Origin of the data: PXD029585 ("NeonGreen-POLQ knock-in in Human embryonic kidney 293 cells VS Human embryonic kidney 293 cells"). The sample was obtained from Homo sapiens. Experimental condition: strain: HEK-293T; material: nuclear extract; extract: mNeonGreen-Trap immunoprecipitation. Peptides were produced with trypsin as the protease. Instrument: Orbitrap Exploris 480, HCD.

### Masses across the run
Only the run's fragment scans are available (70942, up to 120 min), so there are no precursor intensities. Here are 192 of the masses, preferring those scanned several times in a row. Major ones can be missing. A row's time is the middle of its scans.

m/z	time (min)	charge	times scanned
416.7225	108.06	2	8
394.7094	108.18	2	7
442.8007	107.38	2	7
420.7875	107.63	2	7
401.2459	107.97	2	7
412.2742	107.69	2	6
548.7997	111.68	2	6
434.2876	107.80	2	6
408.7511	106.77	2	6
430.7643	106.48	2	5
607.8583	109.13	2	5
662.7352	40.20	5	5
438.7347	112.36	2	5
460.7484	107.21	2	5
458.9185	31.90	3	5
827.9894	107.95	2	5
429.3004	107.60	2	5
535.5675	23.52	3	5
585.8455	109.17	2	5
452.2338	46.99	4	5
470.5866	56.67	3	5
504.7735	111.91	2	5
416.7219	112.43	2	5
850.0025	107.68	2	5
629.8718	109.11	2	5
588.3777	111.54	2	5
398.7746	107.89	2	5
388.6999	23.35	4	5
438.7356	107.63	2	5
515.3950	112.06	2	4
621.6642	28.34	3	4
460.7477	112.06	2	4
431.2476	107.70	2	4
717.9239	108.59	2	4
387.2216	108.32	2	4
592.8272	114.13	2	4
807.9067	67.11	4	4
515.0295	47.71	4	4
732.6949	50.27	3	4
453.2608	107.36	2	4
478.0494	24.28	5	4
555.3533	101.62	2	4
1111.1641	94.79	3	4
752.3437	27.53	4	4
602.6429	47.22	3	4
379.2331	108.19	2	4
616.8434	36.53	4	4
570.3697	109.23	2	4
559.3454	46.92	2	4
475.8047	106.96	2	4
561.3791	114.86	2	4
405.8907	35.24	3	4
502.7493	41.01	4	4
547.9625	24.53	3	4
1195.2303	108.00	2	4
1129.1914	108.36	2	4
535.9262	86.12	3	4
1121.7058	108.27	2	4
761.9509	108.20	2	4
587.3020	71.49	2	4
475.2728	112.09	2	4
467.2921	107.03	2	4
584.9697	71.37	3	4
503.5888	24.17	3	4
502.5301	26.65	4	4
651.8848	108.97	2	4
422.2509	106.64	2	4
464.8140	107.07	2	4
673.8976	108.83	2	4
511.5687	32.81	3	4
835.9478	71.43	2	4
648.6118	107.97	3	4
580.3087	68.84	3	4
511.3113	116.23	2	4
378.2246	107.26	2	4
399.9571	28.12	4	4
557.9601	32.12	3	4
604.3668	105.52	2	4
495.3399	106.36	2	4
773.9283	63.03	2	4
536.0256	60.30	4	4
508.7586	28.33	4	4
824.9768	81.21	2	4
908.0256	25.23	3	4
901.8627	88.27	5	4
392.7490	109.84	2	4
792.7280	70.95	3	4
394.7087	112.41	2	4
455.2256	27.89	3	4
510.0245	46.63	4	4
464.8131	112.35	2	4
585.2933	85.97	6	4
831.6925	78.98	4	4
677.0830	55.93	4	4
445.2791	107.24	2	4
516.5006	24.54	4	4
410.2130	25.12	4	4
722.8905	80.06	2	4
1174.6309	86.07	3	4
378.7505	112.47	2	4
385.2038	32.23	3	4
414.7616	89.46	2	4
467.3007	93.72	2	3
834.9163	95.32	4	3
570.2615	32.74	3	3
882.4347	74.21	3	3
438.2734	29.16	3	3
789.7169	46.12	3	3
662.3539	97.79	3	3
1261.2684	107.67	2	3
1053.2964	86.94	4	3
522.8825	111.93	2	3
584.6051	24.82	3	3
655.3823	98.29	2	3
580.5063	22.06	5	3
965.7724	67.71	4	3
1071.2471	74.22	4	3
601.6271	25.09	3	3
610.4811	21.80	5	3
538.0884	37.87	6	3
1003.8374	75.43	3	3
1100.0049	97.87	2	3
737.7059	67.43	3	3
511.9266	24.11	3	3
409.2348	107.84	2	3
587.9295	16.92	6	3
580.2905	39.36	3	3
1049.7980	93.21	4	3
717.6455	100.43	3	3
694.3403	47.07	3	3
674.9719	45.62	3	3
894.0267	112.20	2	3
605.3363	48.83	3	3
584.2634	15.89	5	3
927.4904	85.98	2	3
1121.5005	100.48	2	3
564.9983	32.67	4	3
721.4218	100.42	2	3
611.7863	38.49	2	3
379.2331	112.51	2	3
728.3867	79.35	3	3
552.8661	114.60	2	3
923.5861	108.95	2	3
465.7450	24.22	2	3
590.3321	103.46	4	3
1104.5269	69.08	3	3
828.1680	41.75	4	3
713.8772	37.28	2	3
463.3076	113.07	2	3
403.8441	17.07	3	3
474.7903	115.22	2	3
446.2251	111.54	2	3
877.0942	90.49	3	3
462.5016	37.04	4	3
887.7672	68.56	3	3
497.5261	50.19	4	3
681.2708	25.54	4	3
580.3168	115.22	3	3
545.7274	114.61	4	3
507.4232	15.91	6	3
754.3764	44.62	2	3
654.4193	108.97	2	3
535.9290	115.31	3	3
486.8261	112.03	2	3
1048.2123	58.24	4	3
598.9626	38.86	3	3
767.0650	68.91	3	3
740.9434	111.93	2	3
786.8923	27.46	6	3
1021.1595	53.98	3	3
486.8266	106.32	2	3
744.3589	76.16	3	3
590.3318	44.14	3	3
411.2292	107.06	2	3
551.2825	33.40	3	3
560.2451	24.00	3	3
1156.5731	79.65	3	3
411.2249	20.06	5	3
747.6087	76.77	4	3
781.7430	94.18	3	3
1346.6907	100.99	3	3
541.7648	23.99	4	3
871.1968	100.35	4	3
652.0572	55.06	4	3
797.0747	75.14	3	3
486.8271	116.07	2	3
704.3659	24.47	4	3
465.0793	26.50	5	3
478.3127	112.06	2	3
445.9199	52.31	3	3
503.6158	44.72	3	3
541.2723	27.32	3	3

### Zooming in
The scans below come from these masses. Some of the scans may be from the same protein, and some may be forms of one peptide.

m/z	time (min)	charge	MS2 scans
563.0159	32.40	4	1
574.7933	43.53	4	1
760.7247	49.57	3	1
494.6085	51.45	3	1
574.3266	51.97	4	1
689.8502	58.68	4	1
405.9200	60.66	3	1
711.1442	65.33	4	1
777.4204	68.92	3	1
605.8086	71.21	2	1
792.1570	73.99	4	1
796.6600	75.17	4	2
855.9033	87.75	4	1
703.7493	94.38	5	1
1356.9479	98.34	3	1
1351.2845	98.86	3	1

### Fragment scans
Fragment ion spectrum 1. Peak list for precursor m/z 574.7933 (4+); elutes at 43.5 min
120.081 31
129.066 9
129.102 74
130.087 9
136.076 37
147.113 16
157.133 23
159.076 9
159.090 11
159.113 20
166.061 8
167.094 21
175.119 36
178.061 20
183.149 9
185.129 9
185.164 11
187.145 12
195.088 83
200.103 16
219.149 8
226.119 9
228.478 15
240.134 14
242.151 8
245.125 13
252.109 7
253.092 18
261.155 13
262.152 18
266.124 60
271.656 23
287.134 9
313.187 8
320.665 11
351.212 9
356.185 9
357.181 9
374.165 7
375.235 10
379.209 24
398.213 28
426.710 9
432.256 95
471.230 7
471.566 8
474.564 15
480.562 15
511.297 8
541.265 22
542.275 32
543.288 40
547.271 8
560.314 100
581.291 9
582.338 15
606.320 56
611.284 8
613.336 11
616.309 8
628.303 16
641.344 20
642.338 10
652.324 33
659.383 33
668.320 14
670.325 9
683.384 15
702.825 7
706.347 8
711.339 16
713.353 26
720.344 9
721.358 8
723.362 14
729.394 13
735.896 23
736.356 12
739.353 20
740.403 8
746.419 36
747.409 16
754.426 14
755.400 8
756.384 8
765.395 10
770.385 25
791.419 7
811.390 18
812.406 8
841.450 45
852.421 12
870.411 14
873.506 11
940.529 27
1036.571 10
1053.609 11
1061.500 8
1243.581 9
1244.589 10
Fragment annotation: 147.113 y1 +K | 261.155 y2 +N | 398.213 y3 +H | 511.297 y4 +I | 582.338 y5 +A | 683.384 y6 +T | 754.426 y7 +A | 841.450 y8 +S | 940.529 y9 +V | 1053.609 y10 +I | 616.309 y18+++ | 185.129 b2 +AL | 313.187 b3 +Q | 581.291 b5 +HM | 652.324 b6 +A | 723.362 b7 +A | 870.411 b8 +M[+15.9949] | 129.102 y1-H2O | 130.087 y1-NH3 | 1036.571 y10-NH3 | 706.347 b7-NH3 | 157.133 a2
Top hit: ALQHMAAM[+15.9949]SSAQIVSATAIHNK
Confidence in the match: high
Other possibilities: ALQHM[+15.9949]AAMSSAQIVSATAIHNK (very low)
These differ only in where the modification sits.
From: Transcriptional enhancer factor TEF-1 (TEAD1, P28347)

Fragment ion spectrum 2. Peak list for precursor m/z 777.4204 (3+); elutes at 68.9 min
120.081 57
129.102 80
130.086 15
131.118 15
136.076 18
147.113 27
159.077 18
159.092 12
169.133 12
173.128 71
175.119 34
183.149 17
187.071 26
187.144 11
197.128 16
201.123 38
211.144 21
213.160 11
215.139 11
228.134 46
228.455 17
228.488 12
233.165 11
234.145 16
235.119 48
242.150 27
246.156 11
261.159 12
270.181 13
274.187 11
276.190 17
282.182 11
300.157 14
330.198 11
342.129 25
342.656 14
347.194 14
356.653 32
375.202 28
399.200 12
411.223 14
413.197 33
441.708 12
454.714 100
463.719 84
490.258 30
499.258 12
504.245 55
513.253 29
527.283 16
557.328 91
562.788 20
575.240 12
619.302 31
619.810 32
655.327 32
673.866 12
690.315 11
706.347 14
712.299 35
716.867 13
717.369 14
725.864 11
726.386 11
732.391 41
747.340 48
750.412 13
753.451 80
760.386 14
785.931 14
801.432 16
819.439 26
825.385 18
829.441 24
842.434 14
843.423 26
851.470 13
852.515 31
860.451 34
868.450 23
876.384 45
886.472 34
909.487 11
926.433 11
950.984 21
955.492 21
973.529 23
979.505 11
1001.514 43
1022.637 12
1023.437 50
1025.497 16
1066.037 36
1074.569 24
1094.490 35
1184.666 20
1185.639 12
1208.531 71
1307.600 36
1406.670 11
Fragment annotation: 147.113 y1 +K | 347.194 y3 +AE | 557.328 y5 +PL | 753.451 y7 +PV | 852.515 y8 +V | 1022.637 y10 +GI | 235.119 b2 +HP | 706.347 b6 | 819.439 b7 +L | 129.102 y1-H2O | 130.086 y1-NH3 | 330.198 b3-H2O | 801.432 b7-H2O
Top hit: HPLTQELKECEGIVPVPLAEK
Confidence in the match: high
From: Small ribosomal subunit protein bS6m (MRPS6, P82932)
Probably co-isolated: DTRSDHLTVVNAFEGWEEAR, 3+, precursor 778.03. Ions: 175.119 y1 | 246.156 y2 | 375.202 y3 | 504.245 y4 | 575.240 b5 | 712.299 b6 | 747.340 y6 | 825.385 b7 | 876.384 y7 | 926.433 b8 | 1025.497 b9 | 1094.490 y9 | 1208.531 y10 | 1307.600 y11 | 1406.670 y12

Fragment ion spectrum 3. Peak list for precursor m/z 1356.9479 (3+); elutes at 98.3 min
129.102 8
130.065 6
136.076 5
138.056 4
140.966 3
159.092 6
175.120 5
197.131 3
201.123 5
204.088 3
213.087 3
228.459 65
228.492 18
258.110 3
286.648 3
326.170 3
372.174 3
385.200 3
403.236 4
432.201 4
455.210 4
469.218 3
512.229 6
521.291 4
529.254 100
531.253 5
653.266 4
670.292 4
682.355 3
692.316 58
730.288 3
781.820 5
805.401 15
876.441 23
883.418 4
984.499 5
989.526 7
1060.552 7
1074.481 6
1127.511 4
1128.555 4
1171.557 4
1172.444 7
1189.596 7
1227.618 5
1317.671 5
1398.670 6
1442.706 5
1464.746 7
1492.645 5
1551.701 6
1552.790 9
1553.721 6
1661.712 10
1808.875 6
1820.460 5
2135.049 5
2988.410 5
Fragment annotation: 175.120 y1 +R | 432.201 y4 +PCG | 529.254 y5 +P | 692.316 y6 +Y | 805.401 y7 +I | 876.441 y8 +A | 989.526 y9 +L | 1060.552 y10 +A | 1189.596 y11 +E | 1317.671 y12 +Q | 1464.746 y13 +F | 1808.875 y16 +EQS | 653.266 b12++ | 781.820 b15++ +AEG | 1661.712 b16 +V | 512.229 y5-NH3 | 213.087 int PD | 258.110 int EQ | 326.170 int PID | 136.076 imm Y | 159.092 imm W
Top hit: M[+15.9949]SDSADKPIDNDAEGVWSPDIEQSFQEALAIYPPCGR picked at isotope +1
Confidence in the match: high
From: Transcriptional enhancer factor TEF-1 (TEAD1, P28347)

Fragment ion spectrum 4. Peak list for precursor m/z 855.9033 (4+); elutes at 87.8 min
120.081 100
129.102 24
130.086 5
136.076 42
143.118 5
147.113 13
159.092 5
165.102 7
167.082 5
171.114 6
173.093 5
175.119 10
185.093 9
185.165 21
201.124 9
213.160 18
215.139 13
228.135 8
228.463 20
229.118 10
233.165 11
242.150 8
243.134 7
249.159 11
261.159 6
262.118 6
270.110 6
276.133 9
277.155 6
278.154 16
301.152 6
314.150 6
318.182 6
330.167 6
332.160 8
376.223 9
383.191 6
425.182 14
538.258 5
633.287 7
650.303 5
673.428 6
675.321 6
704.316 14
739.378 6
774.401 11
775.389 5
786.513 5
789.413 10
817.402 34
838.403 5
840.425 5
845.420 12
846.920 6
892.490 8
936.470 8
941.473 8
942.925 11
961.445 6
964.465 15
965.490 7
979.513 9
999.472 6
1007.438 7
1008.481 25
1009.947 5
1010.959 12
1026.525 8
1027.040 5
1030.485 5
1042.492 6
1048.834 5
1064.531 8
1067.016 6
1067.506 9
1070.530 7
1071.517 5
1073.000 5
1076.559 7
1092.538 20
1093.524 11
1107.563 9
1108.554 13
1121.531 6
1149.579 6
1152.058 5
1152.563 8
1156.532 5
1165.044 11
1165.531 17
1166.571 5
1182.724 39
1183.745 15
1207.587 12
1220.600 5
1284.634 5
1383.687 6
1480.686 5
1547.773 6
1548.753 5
Fragment annotation: 147.113 y1 +K | 278.154 y2 +M | 739.378 y6 | 840.425 y7 +T | 941.473 y8 +T | 1070.530 y9 +E | 1207.587 y10 +H | 1480.686 y13 +CGI | 942.925 y17++ | 999.472 y18++ +L | 1073.000 y19++ +F | 1165.044 y21++ +PS | 633.287 b5 | 704.316 b6 +A | 817.402 b7 +L | 964.465 b8 +F | 1092.538 b9 +Q | 129.102 y1-H2O | 130.086 y1-NH3 | 1156.532 y21-NH3++ | 538.258 b9-NH3++ | 789.413 a7 | 1064.531 a9 | 314.150 int PSF-H2O | 318.182 int FLG | 332.160 int PSF | 120.081 imm F
Top hit: FRCPEALFQPSFLGMESCGIHETTFNSIMK
Confidence in the match: very high
From: Actin, cytoplasmic 2 (ACTG1, P63261) (or a close relative)

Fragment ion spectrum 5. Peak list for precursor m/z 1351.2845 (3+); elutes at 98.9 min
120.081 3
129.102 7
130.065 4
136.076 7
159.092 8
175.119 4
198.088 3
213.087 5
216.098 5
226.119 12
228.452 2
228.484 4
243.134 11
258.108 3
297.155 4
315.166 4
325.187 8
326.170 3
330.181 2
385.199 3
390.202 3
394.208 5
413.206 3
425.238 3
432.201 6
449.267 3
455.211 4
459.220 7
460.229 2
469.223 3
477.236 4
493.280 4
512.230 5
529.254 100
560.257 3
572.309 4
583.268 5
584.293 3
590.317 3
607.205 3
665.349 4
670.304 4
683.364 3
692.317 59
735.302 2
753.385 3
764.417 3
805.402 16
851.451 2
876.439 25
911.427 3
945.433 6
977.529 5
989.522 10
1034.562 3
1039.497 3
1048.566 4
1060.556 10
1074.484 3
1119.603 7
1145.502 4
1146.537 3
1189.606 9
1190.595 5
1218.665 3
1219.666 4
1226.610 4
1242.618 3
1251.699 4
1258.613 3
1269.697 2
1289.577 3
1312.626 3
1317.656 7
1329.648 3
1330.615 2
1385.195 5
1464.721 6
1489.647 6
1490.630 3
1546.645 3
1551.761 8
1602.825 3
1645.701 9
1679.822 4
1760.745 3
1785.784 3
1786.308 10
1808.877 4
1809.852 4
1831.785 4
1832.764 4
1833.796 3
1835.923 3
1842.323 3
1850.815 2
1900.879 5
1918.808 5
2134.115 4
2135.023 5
Fragment annotation: 175.119 y1 +R | 432.201 y4 +PCG | 529.254 y5 +P | 692.317 y6 +Y | 805.402 y7 +I | 876.439 y8 +A | 989.522 y9 +L | 1060.556 y10 +A | 1189.606 y11 +E | 1317.656 y12 +Q | 1464.721 y13 +F | 1551.761 y14 +S | 1679.822 y15 +Q | 1808.877 y16 +E | 607.205 b6 | 735.302 b7 +K | 945.433 b9 +PI | 1546.645 b15 | 1645.701 b16 +V | 1831.785 b17 +W | 1918.808 b18 +S | 512.230 y5-NH3 | 198.088 int QS-H2O | 213.087 int PD | 216.098 int QS | 243.134 int IE | 258.108 int EQ | 315.166 int ADK | 326.170 int PID | 413.206 int SPDI | 455.211 int PDIE | 583.268 int PDIEQ | 670.304 int PDIEQS | 120.081 imm F | 136.076 imm Y | 159.092 imm W
Top hit: MSDSADKPIDNDAEGVWSPDIEQSFQEALAIYPPCGR
Confidence in the match: very high
From: Transcriptional enhancer factor TEF-1 (TEAD1, P28347)

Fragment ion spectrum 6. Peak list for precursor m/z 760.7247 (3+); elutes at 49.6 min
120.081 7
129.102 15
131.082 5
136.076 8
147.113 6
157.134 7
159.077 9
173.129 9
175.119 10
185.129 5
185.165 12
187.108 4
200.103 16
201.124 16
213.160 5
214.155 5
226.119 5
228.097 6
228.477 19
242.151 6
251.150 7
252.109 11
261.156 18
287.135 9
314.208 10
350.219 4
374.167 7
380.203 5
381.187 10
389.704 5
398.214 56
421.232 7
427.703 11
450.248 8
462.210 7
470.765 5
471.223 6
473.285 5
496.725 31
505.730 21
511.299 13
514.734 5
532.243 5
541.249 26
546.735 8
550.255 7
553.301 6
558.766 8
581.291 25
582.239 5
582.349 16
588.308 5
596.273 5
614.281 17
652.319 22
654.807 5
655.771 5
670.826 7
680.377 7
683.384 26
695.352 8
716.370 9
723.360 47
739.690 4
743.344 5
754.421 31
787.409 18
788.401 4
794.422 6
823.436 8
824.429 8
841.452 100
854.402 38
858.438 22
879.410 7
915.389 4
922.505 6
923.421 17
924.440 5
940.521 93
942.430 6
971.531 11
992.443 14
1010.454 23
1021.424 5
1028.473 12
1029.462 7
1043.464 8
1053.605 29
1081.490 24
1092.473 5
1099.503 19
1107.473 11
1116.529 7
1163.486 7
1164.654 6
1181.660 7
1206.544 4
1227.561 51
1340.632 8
Against scan 1, the neutral mass is about 15.99 Da lighter. Recurring here: scan 1's y2, y3, y4, y6, y7, y8, y9 and y10. Moved by the same mass: scan 1's b8 to 854.402.
Fragment annotation: 147.113 y1 +K | 261.156 y2 +N | 131.082 y2++ | 398.214 y3 +H | 511.299 y4 +I | 683.384 y6 +TA | 754.421 y7 +A | 841.452 y8 +S | 421.232 y8++ | 940.521 y9 +V | 470.765 y9++ | 1053.605 y10 +I | 1181.660 y11 +Q | 185.129 b2 +AL | 450.248 b4 +QH | 581.291 b5 +M | 652.319 b6 +A | 723.360 b7 +A | 854.402 b8 +M | 427.703 b8++ | 471.223 b9++ +S | 1028.473 b10 +S | 514.734 b10++ | 1099.503 b11 +A | 550.255 b11++ | 1227.561 b12 +Q | 614.281 b12++ | 670.826 b13++ +I | 129.102 y1-H2O | 380.203 y3-H2O | 381.187 y3-NH3 | 823.436 y8-H2O | 824.429 y8-NH3 | 922.505 y9-H2O | 923.421 b9-H2O | 462.210 b9-H2O++ | 1010.454 b10-H2O | 505.730 b10-H2O++ | 1081.490 b11-H2O | 541.249 b11-H2O++ | 157.134 a2 | 159.077 int SA | 185.165 int IV-CO | 187.108 int VS | 200.103 int AQ | 213.160 int IV | 214.155 int LQ-CO | 242.151 int LQ | 251.150 int IH | 252.109 int HN | 287.135 int SAQ | 374.167 int SSAQ
Top hit: ALQHMAAMSSAQIVSATAIHNK
Confidence in the match: very high
From: Transcriptional enhancer factor TEF-1 (TEAD1, P28347)
Probably co-isolated: ADRDESSPYAAM[+15.9949]LAAQDVAQR, 3+, precursor 761.02. Ions: 175.119 y1 | 473.285 y4 | 588.308 y5 | 716.370 y6 | 787.409 y7 | 858.438 y8 | 971.531 y9 | 1021.424 b9

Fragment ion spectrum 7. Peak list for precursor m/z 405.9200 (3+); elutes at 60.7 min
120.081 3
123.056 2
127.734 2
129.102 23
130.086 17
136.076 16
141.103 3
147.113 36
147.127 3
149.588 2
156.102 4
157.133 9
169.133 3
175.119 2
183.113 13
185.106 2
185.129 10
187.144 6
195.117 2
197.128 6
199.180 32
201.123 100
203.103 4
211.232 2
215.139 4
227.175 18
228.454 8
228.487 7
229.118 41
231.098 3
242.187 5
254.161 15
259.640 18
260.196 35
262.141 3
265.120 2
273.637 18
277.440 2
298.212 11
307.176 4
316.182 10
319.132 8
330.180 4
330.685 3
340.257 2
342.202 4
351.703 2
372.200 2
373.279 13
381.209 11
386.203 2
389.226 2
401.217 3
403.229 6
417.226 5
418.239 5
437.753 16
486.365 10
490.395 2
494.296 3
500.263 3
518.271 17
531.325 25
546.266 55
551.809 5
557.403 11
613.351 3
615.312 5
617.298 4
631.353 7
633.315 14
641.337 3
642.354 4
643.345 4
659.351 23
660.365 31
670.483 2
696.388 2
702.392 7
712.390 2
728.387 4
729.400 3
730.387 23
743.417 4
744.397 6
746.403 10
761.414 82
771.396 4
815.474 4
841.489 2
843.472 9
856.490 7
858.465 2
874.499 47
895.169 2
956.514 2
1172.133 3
Fragment annotation: 147.113 y1 +K | 260.196 y2 +L | 373.279 y3 +I | 187.144 y3++ | 486.365 y4 +L | 557.403 y5 +A | 670.483 y6 +L | 254.161 b2 +PR | 417.226 b3 +Y | 546.266 b4 +E | 273.637 b4++ | 659.351 b5 +L | 330.180 b5++ | 730.387 b6 +A | 843.472 b7 +L | 129.102 y1-H2O | 130.086 y1-NH3 | 242.187 y2-H2O | 641.337 b5-H2O | 389.226 a3 | 518.271 a4 | 631.353 a5 | 702.392 a6 | 815.474 a7 | 298.212 int LAL | 340.257 int LIL | 136.076 imm Y
Top hit: PRYELALILK
Confidence in the match: very high
From: Small ribosomal subunit protein bS6m (MRPS6, P82932)
Probably co-isolated: IDILTELRDK, 3+, precursor 405.90. Ions: 229.118 b2 | 262.141 y2 | 342.202 b3 | 418.239 y3 | 531.325 y4 | 660.365 y5 | 761.414 y6 | 874.499 y7

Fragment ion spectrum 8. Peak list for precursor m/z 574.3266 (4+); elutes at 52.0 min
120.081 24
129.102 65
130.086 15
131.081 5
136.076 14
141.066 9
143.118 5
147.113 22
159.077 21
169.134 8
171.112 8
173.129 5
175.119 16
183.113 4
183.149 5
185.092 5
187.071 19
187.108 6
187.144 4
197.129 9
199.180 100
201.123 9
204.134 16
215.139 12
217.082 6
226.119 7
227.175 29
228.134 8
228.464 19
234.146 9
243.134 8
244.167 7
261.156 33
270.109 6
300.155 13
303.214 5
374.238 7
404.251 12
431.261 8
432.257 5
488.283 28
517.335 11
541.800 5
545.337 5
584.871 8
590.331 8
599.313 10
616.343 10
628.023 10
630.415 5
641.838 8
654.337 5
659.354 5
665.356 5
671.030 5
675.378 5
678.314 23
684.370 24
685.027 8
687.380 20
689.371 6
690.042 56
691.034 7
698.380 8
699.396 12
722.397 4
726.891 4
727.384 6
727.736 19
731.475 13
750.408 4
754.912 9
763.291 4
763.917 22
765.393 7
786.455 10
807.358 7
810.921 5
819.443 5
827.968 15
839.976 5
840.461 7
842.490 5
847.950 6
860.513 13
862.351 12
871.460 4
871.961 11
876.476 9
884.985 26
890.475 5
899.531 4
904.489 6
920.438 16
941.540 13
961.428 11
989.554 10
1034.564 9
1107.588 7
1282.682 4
Fragment annotation: 147.113 y1 +K | 204.134 y2 +G | 261.156 y3 +G | 131.081 y3++ | 374.238 y4 +L | 431.261 y5 +G | 488.283 y6 +G | 616.343 y7 +Q | 687.380 y8 +A | 786.455 y9 +V | 899.531 y10 +L | 584.871 y12++ +RI | 699.396 y14++ +ND | 763.917 y15++ +E | 827.968 y16++ +K | 884.985 y17++ +N | 590.331 y17+++ | 941.540 y18++ +L | 628.023 y18+++ | 671.030 y19+++ +E | 1034.564 y20++ +G | 690.042 y20+++ | 727.736 y21+++ +I | 227.175 b2 +II | 1282.682 b11 | 641.838 b11++ | 698.380 b12++ +I | 754.912 b13++ +L | 839.976 b15++ +VA | 129.102 y1-H2O | 130.086 y1-NH3 | 187.108 y2-NH3 | 599.313 y7-NH3 | 819.443 y16-NH3++ | 876.476 y17-NH3++ | 689.371 b12-H2O++ | 199.180 a2 | 143.118 int IG-CO | 159.077 int GE-CO | 171.112 int IG | 187.071 int GE | 215.139 int EL-CO | 228.134 int LN | 243.134 int EL | 300.155 int IGE
Top hit: IIGELNKENDRILVAQGGLGGK
Confidence in the match: very high
From: GTP-binding protein 10 (GTPBP10, A4D1E9)

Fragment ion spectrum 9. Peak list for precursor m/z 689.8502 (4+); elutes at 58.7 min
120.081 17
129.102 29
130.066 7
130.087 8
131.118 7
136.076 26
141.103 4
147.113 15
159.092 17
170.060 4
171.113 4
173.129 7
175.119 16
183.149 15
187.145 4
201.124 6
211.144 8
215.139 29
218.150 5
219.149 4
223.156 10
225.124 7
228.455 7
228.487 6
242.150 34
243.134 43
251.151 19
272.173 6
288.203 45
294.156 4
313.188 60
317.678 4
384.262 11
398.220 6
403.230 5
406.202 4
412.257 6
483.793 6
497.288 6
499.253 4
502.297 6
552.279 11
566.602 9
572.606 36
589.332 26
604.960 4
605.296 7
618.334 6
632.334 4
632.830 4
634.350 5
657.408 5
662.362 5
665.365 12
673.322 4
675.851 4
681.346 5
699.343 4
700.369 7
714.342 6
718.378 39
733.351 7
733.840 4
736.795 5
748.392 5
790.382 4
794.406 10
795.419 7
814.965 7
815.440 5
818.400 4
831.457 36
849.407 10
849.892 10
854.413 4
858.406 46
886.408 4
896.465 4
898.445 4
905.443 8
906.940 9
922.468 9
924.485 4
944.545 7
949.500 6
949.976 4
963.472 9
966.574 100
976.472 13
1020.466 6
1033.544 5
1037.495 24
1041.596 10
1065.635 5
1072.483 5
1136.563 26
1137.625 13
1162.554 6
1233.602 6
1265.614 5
Fragment annotation: 175.119 y1 +R | 288.203 y2 +I | 403.230 y3 +D | 502.297 y4 +V | 589.332 y5 +S | 718.378 y6 +E | 831.457 y7 +L | 944.545 y8 +L | 1041.596 y9 +P | 251.151 b2 +HL | 398.220 b3 +F | 497.288 b4 +V | 634.350 b5 +H | 317.678 b5++ | 632.334 b11++ | 675.851 b12++ +S | 858.406 b15++ +YSD | 572.606 b15+++ | 906.940 b16++ +P | 604.960 b16+++ | 963.472 b17++ +L | 700.369 y6-H2O | 849.407 b15-H2O++ | 849.892 b15-NH3++ | 223.156 a2 | 120.081 imm F | 136.076 imm Y | 605.296 b16+++ M+1 | 632.830 b11++ M+1
Top hit: HLFVHIGHANHSYSDPLLESVDIR
Confidence in the match: very high
From: Transcriptional enhancer factor TEF-1 (TEAD1, P28347)

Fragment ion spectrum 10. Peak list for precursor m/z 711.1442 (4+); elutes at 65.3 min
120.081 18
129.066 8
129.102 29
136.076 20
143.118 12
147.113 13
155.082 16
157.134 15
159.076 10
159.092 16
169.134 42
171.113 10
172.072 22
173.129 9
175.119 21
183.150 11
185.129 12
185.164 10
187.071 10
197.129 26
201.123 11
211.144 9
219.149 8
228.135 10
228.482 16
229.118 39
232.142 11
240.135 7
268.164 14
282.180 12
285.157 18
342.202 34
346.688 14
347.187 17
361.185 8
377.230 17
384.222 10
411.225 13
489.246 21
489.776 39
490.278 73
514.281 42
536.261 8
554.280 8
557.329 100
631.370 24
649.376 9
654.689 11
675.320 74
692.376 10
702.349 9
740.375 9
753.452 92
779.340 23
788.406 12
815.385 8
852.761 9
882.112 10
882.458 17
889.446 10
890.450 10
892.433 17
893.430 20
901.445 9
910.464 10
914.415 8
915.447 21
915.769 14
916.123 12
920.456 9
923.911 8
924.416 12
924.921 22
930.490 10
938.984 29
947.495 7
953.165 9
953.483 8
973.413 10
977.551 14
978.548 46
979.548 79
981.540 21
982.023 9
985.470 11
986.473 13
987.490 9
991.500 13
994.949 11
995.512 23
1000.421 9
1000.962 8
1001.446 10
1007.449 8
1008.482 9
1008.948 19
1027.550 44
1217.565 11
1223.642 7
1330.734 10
Relative to scan 2, the neutral mass is about 511.31 Da heavier. Shared peaks include scan 2's y1, y3, y5 and y7. Shifted by that mass: that scan's b7 to 1330.734 (b12 here).
Fragment annotation: 147.113 y1 +K | 347.187 y3 +AE | 557.329 y5 +PL | 753.452 y7 +PV | 377.230 y7++ | 692.376 y13++ | 172.072 b2 +GN | 285.157 b3 +I | 384.222 b4 +V | 649.376 b6 +KH | 1330.734 b12 | 910.464 b16++ | 938.984 b17++ +G | 995.512 b18++ +I | 129.102 y1-H2O | 631.370 b6-H2O | 282.180 int PLA | 411.225 int PLAE
Top hit: GNIVKHPLTQELKECEGIVPVPLAEK
Confidence in the match: very high
From: Small ribosomal subunit protein bS6m (MRPS6, P82932)

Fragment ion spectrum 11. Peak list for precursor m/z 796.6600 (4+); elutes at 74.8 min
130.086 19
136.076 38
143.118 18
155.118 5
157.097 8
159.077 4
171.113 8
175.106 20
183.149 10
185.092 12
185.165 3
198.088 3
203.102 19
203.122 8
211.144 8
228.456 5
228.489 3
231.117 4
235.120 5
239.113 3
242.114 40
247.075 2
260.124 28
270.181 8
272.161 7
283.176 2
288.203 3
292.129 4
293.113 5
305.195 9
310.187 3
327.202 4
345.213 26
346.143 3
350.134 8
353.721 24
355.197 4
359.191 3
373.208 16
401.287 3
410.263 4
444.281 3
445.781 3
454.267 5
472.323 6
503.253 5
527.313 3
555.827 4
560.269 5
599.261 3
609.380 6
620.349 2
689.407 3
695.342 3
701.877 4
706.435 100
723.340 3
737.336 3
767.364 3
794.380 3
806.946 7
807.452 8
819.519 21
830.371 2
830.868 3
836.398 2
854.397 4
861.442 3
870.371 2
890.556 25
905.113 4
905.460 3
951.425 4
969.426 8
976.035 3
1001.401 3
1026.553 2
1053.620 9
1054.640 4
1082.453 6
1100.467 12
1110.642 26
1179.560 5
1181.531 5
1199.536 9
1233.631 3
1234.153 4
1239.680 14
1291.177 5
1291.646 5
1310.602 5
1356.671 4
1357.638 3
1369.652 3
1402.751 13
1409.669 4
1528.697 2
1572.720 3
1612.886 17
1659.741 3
Fragment annotation: 288.203 y2 +LR | 401.287 y3 +I | 472.323 y4 +A | 609.380 y5 +H | 305.195 y5++ | 706.435 y6 +P | 353.721 y6++ | 819.519 y7 +L | 410.263 y7++ | 890.556 y8 +A | 445.781 y8++ | 1053.620 y9 +Y | 527.313 y9++ | 1110.642 y10 +G | 555.827 y10++ | 1239.680 y11 +E | 620.349 y11++ | 1402.751 y12 +Y | 701.877 y12++ | 1612.886 y14 +PI | 806.946 y14++ | 1233.631 y23++ | 203.102 b2 +TT | 260.124 b3 +G | 373.208 b4 +I | 689.407 y6-NH3 | 185.092 b2-H2O | 242.114 b3-H2O | 355.197 b4-H2O | 454.267 b5-H2O | 175.106 a2 | 345.213 a4 | 143.118 int GI-CO | 157.097 int GV | 159.077 int TG | 171.113 int GI | 183.149 int PI-CO | 203.122 int VM-CO | 211.144 int PI | 231.117 int VM | 235.120 int PH | 239.113 int TH | 247.075 int MD | 270.181 int GIV | 272.161 int TGI | 292.129 int GYA | 293.113 int YE | 346.143 int VMD | 350.134 int YEG | 503.253 int PIYE | 560.269 int PIYEG | 136.076 imm Y | 807.452 y14++ M+1
Top hit: TTGIVMDSGDGVTHTVPIYEGYALPHAILR
Confidence in the match: very high
From: Actin, cytoplasmic 2 (ACTG1, P63261) (or a close relative)

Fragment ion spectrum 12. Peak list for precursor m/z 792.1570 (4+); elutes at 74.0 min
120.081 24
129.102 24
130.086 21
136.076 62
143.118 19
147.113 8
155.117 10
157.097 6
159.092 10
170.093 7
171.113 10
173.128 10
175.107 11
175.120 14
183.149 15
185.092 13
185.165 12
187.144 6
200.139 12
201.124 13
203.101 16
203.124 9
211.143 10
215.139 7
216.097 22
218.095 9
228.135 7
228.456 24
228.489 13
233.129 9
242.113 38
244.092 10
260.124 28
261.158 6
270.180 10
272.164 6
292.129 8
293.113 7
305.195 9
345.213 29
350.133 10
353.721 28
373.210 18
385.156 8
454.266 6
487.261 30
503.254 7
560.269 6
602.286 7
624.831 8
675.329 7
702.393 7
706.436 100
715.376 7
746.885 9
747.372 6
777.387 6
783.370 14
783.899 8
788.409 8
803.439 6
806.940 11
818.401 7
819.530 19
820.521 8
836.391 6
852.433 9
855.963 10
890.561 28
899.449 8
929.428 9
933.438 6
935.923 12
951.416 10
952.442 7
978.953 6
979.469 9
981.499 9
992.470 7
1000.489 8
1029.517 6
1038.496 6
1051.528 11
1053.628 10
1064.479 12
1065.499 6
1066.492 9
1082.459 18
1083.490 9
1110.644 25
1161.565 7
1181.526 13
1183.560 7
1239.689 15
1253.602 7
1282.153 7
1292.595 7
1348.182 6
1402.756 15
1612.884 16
Fragment annotation: 175.120 y1 +R | 305.195 y5++ | 706.436 y6 +P | 353.721 y6++ | 819.530 y7 +L | 890.561 y8 +A | 1053.628 y9 +Y | 1110.644 y10 +G | 1239.689 y11 +E | 1402.756 y12 +Y | 1612.884 y14 +PI | 806.940 y14++ | 1282.153 y24++ | 203.101 b2 +TT | 260.124 b3 +G | 373.210 b4 +I | 345.213 y6-NH3++ | 185.092 b2-H2O | 242.113 b3-H2O | 454.266 b5-H2O | 175.107 a2 | 129.102 int GV-CO | 143.118 int GI-CO | 157.097 int GV | 171.113 int GI | 173.128 int VT-CO | 183.149 int PI-CO | 201.124 int VT | 211.143 int PI | 270.180 int GIV | 292.129 int GYA | 293.113 int YE | 350.133 int YEG | 503.254 int PIYE | 560.269 int PIYEG | 136.076 imm Y
Top hit: TTGIVMD[-18.0106]SGDGVTHTVPIYEGYALPHAILR
Confidence in the match: very low
Other possibilities: TTGIVMDSGD[-18.0106]GVTHTVPIYEGYALPHAILR (very low); TTGIVMDSGDGVTHT[-18.0106]VPIYEGYALPHAILR (very low); TTGIVMDSGDGVT[-18.0106]HTVPIYEGYALPHAILR (very low)
These differ only in where the modification sits.
From: Actin, cytoplasmic 2 (ACTG1, P63261) (or a close relative), if the peptide is right

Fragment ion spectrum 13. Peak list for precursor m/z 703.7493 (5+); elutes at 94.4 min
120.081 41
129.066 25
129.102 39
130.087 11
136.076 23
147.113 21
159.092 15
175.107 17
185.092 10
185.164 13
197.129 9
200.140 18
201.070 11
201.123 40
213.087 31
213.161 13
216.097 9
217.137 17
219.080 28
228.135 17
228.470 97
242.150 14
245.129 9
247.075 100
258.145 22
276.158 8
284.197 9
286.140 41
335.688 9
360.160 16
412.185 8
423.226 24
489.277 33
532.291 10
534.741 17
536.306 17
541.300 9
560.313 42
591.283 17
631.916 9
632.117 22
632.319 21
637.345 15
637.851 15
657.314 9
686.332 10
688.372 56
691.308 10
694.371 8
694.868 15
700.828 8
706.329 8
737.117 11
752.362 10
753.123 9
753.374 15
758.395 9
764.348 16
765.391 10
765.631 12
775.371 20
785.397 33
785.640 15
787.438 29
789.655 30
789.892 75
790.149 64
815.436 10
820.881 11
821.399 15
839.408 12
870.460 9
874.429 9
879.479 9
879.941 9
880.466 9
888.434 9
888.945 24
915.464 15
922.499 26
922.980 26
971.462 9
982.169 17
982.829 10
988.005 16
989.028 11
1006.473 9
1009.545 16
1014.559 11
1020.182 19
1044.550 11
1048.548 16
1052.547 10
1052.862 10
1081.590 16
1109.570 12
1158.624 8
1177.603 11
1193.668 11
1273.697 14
Fragment annotation: 147.113 y1 +K | 276.158 y2 +E | 423.226 y3 +F | 536.306 y4 +L | 1048.548 y8 | 1273.697 y10 +PK | 637.345 y10++ | 694.371 y11++ +N | 758.395 y12++ +Q | 922.499 y15++ +SQL | 988.005 y16++ +M | 1044.550 y17++ +L | 1177.603 y19++ +HE | 785.397 y19+++ | 915.464 y22+++ +DKF | 1020.182 y25+++ +DAQ | 631.916 y26^5 +P | 247.075 b2 +MD | 360.160 b3 +L | 129.102 y1-H2O | 130.087 y1-NH3 | 258.145 y2-H2O | 1158.624 y9-H2O | 870.460 y14-NH3++ | 219.080 a2 | 412.185 int PDAQ | 120.081 imm F | 632.117 y26^5 M+1 | 632.319 y26^5 M+2 | 637.851 y10++ M+1
Top hit: MDLPDAQDKFHELMSQLQNPKDFLHLFEK
Confidence in the match: very high
From: GTP-binding protein 10 (GTPBP10, A4D1E9)

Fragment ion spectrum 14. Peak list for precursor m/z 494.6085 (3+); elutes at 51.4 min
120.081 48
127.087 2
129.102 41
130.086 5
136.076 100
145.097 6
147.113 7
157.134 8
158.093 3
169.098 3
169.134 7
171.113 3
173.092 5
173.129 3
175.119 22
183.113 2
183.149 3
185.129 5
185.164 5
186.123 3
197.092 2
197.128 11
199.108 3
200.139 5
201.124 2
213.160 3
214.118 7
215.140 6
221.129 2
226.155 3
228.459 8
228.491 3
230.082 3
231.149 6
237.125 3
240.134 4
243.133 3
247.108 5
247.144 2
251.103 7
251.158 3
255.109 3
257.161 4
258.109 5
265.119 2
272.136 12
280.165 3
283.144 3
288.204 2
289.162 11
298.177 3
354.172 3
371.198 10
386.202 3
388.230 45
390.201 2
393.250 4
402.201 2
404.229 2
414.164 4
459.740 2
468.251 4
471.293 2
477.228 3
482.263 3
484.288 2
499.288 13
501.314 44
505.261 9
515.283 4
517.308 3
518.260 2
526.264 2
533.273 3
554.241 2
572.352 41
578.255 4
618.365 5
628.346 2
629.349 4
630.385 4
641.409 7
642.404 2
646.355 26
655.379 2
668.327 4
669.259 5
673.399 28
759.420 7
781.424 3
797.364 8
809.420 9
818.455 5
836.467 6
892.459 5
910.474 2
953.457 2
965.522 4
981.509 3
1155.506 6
Fragment annotation: 175.119 y1 +R | 289.162 y2 +N | 388.230 y3 +V | 501.314 y4 +I | 251.158 y4++ | 572.352 y5 +A | 673.399 y6 +T | 836.467 y7 +Y | 257.161 b2 +KQ | 386.202 b3 +E | 499.288 b4 +I | 646.355 b5 +F | 809.420 b6 +Y | 910.474 b7 +T | 981.509 b8 +A | 158.093 y1-NH3 | 272.136 y2-NH3 | 484.288 y4-NH3 | 818.455 y7-H2O | 965.522 y8-H2O | 240.134 b2-NH3 | 120.081 b2-H2O++ | 482.263 b4-NH3 | 628.346 b5-H2O | 892.459 b7-H2O | 471.293 a4 | 618.365 a5 | 781.424 a6 | 145.097 int TA-CO | 157.134 int AI-CO | 173.092 int TA | 185.129 int AI | 185.164 int IV-CO | 213.160 int IV | 215.140 int EI-CO | 237.125 int YT-CO | 243.133 int EI | 247.108 int YT-H2O | 258.109 int QE | 265.119 int YT | 390.201 int EIF | 518.260 int QEIF | 136.076 imm Y
Top hit: KQEIFYTAIVNR
Confidence in the match: very high
From: Lymphoid-specific helicase (HELLS, Q9NRZ9)
Probably co-isolated: VNISDGVKDEFCR, 3+, precursor 494.57. Ions: 214.118 b2 | 554.241 y4 | 797.364 y6 | 953.457 y8 | 1155.506 y10

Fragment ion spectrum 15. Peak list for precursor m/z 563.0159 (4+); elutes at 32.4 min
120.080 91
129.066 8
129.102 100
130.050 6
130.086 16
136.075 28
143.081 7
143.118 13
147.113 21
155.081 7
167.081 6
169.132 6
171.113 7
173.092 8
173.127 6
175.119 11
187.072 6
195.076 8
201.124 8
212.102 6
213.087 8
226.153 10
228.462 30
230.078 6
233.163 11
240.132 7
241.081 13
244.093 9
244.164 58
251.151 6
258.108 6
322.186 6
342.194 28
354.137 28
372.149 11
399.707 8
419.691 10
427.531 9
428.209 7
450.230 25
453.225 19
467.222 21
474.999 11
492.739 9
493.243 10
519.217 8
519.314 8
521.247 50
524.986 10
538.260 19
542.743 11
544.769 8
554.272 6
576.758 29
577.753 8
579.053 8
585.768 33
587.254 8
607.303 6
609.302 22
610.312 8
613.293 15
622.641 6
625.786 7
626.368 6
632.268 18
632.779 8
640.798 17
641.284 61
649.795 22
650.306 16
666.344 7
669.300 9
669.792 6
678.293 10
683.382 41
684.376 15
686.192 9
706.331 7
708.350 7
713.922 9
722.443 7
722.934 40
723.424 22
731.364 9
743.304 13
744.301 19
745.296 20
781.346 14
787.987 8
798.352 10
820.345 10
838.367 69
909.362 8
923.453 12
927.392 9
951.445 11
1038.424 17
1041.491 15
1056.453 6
Fragment annotation: 147.113 y1 +K | 244.164 y2 +P | 626.368 y5 +PRE | 683.382 y6 +G | 342.194 y6++ | 228.462 y6+++ | 399.707 y7++ +D | 492.739 y9++ +GE | 1041.491 y10 +G | 521.247 y10++ | 585.768 y11++ +E | 649.795 y12++ +Q | 706.331 y13++ +L | 354.137 b3 +SEH | 467.222 b4 +L | 538.260 b5 +A | 609.302 b6 +A | 781.346 b8 +GD | 838.367 b9 +G | 419.691 b9++ | 951.445 b10 +L | 669.300 b20+++ | 129.102 y1-H2O | 130.086 y1-NH3 | 226.153 y2-H2O | 666.344 y6-NH3 | 576.758 y11-H2O++ | 640.798 y12-H2O++ | 641.284 y12-NH3++ | 820.345 b9-H2O | 923.453 a10 | 129.066 int AG | 143.081 int AA | 143.118 int GL-CO | 155.081 int GP | 171.113 int GL | 187.072 int EG | 244.093 int AGD | 251.151 int HL | 258.108 int QE | 322.186 int HLA | 372.149 int QEGG | 428.209 int GLQE | 493.243 y9++ M+1
Top hit: SEHLAAGDGLQEGGEDGPREPK
Confidence in the match: very high
From: Isoform 2 of Uncharacterized protein ZSWIM9 (ZSWIM9, Q86XI8-2)

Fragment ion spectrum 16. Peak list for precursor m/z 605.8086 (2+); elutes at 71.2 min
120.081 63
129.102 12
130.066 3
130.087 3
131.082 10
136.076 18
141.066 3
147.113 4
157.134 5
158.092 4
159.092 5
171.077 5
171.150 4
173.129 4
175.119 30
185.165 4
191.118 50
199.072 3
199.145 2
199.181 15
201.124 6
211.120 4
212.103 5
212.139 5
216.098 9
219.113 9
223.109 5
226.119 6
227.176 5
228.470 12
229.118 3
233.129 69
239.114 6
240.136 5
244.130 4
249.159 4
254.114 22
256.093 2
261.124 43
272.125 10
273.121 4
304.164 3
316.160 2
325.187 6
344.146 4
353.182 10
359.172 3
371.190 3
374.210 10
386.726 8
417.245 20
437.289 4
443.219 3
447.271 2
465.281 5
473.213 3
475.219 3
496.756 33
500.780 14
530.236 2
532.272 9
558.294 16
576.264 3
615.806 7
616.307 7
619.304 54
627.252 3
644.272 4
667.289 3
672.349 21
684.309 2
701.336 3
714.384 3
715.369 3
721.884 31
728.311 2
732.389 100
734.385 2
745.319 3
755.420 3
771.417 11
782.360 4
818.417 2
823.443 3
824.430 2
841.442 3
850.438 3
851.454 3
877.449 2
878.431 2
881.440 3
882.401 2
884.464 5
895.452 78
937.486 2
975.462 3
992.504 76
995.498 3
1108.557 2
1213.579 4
Fragment annotation: 175.119 y1 +R | 304.164 y2 +E | 417.245 y3 +L | 532.272 y4 +D | 619.304 y5 +S | 732.389 y6 +L | 895.452 y7 +Y | 992.504 y8 +P | 496.756 y8++ | 219.113 b2 +AF | 158.092 y1-NH3 | 714.384 y6-H2O | 715.369 y6-NH3 | 877.449 y7-H2O | 878.431 y7-NH3 | 191.118 a2 | 173.129 int LS-CO | 201.124 int LS | 229.118 int DL | 233.129 int PY-CO | 261.124 int PY | 374.210 int PYL | 576.264 int PYLSD | 120.081 imm F | 136.076 imm Y
Top hit: AFPYLSDLER
Confidence in the match: very high
From: Zinc finger protein 524 (ZNF524, Q96C55)

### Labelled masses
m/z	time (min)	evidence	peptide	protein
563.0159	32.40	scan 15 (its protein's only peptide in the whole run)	SEHLAAGDGLQEGGEDGPREPK	ZSWIM9 (rests on one peptide)
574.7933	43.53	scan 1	ALQHMAAM[+15.9949]SSAQIVSATAIHNK (site uncertain)	TEAD1
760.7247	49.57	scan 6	ALQHMAAMSSAQIVSATAIHNK	TEAD1
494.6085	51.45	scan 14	KQEIFYTAIVNR	HELLS
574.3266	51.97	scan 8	IIGELNKENDRILVAQGGLGGK	GTPBP10
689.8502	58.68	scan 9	HLFVHIGHANHSYSDPLLESVDIR	TEAD1
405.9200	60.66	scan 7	PRYELALILK	MRPS6
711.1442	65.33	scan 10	GNIVKHPLTQELKECEGIVPVPLAEK	MRPS6
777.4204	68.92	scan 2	HPLTQELKECEGIVPVPLAEK	MRPS6
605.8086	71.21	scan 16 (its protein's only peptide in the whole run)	AFPYLSDLER	ZNF524 (rests on one peptide)
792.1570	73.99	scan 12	TTGIVMD[-18.0106]SGDGVTHTVPIYEGYALPHAILR (only a guess)	ACTG1 (or a close relative), if the peptide is right
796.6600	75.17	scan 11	TTGIVMDSGDGVTHTVPIYEGYALPHAILR	ACTG1 (or a close relative)
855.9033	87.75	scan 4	FRCPEALFQPSFLGMESCGIHETTFNSIMK	ACTG1 (or a close relative)
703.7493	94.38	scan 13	MDLPDAQDKFHELMSQLQNPKDFLHLFEK	GTPBP10
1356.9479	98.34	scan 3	M[+15.9949]SDSADKPIDNDAEGVWSPDIEQSFQEALAIYPPCGR picked at isotope +1	TEAD1
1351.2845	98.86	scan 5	MSDSADKPIDNDAEGVWSPDIEQSFQEALAIYPPCGR	TEAD1

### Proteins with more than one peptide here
- Scans 1, 3, 5, 6 and 9: 3 peptides of Transcriptional enhancer factor TEF-1 (TEAD1, P28347). These scans cover residues 19-55, 118-139 and 237-260 of its 426 residues.
- Scans 2, 7 and 10: 3 peptides of Small ribosomal subunit protein bS6m (MRPS6, P82932). These scans cover residues 2-11 and 91-116 of its 125 residues.
- Scans 4 and 11: 2 peptides of Actin, cytoplasmic 2 (ACTG1, P63261). These scans cover residues 148-177 and 255-284 of its 375 residues. Each could also come from a close relative. Scan 12 may belong here too.
- Scans 8 and 13: 2 peptides of GTP-binding protein 10 (GTPBP10, A4D1E9). These scans cover residues 105-126 and 280-308 of its 387 residues.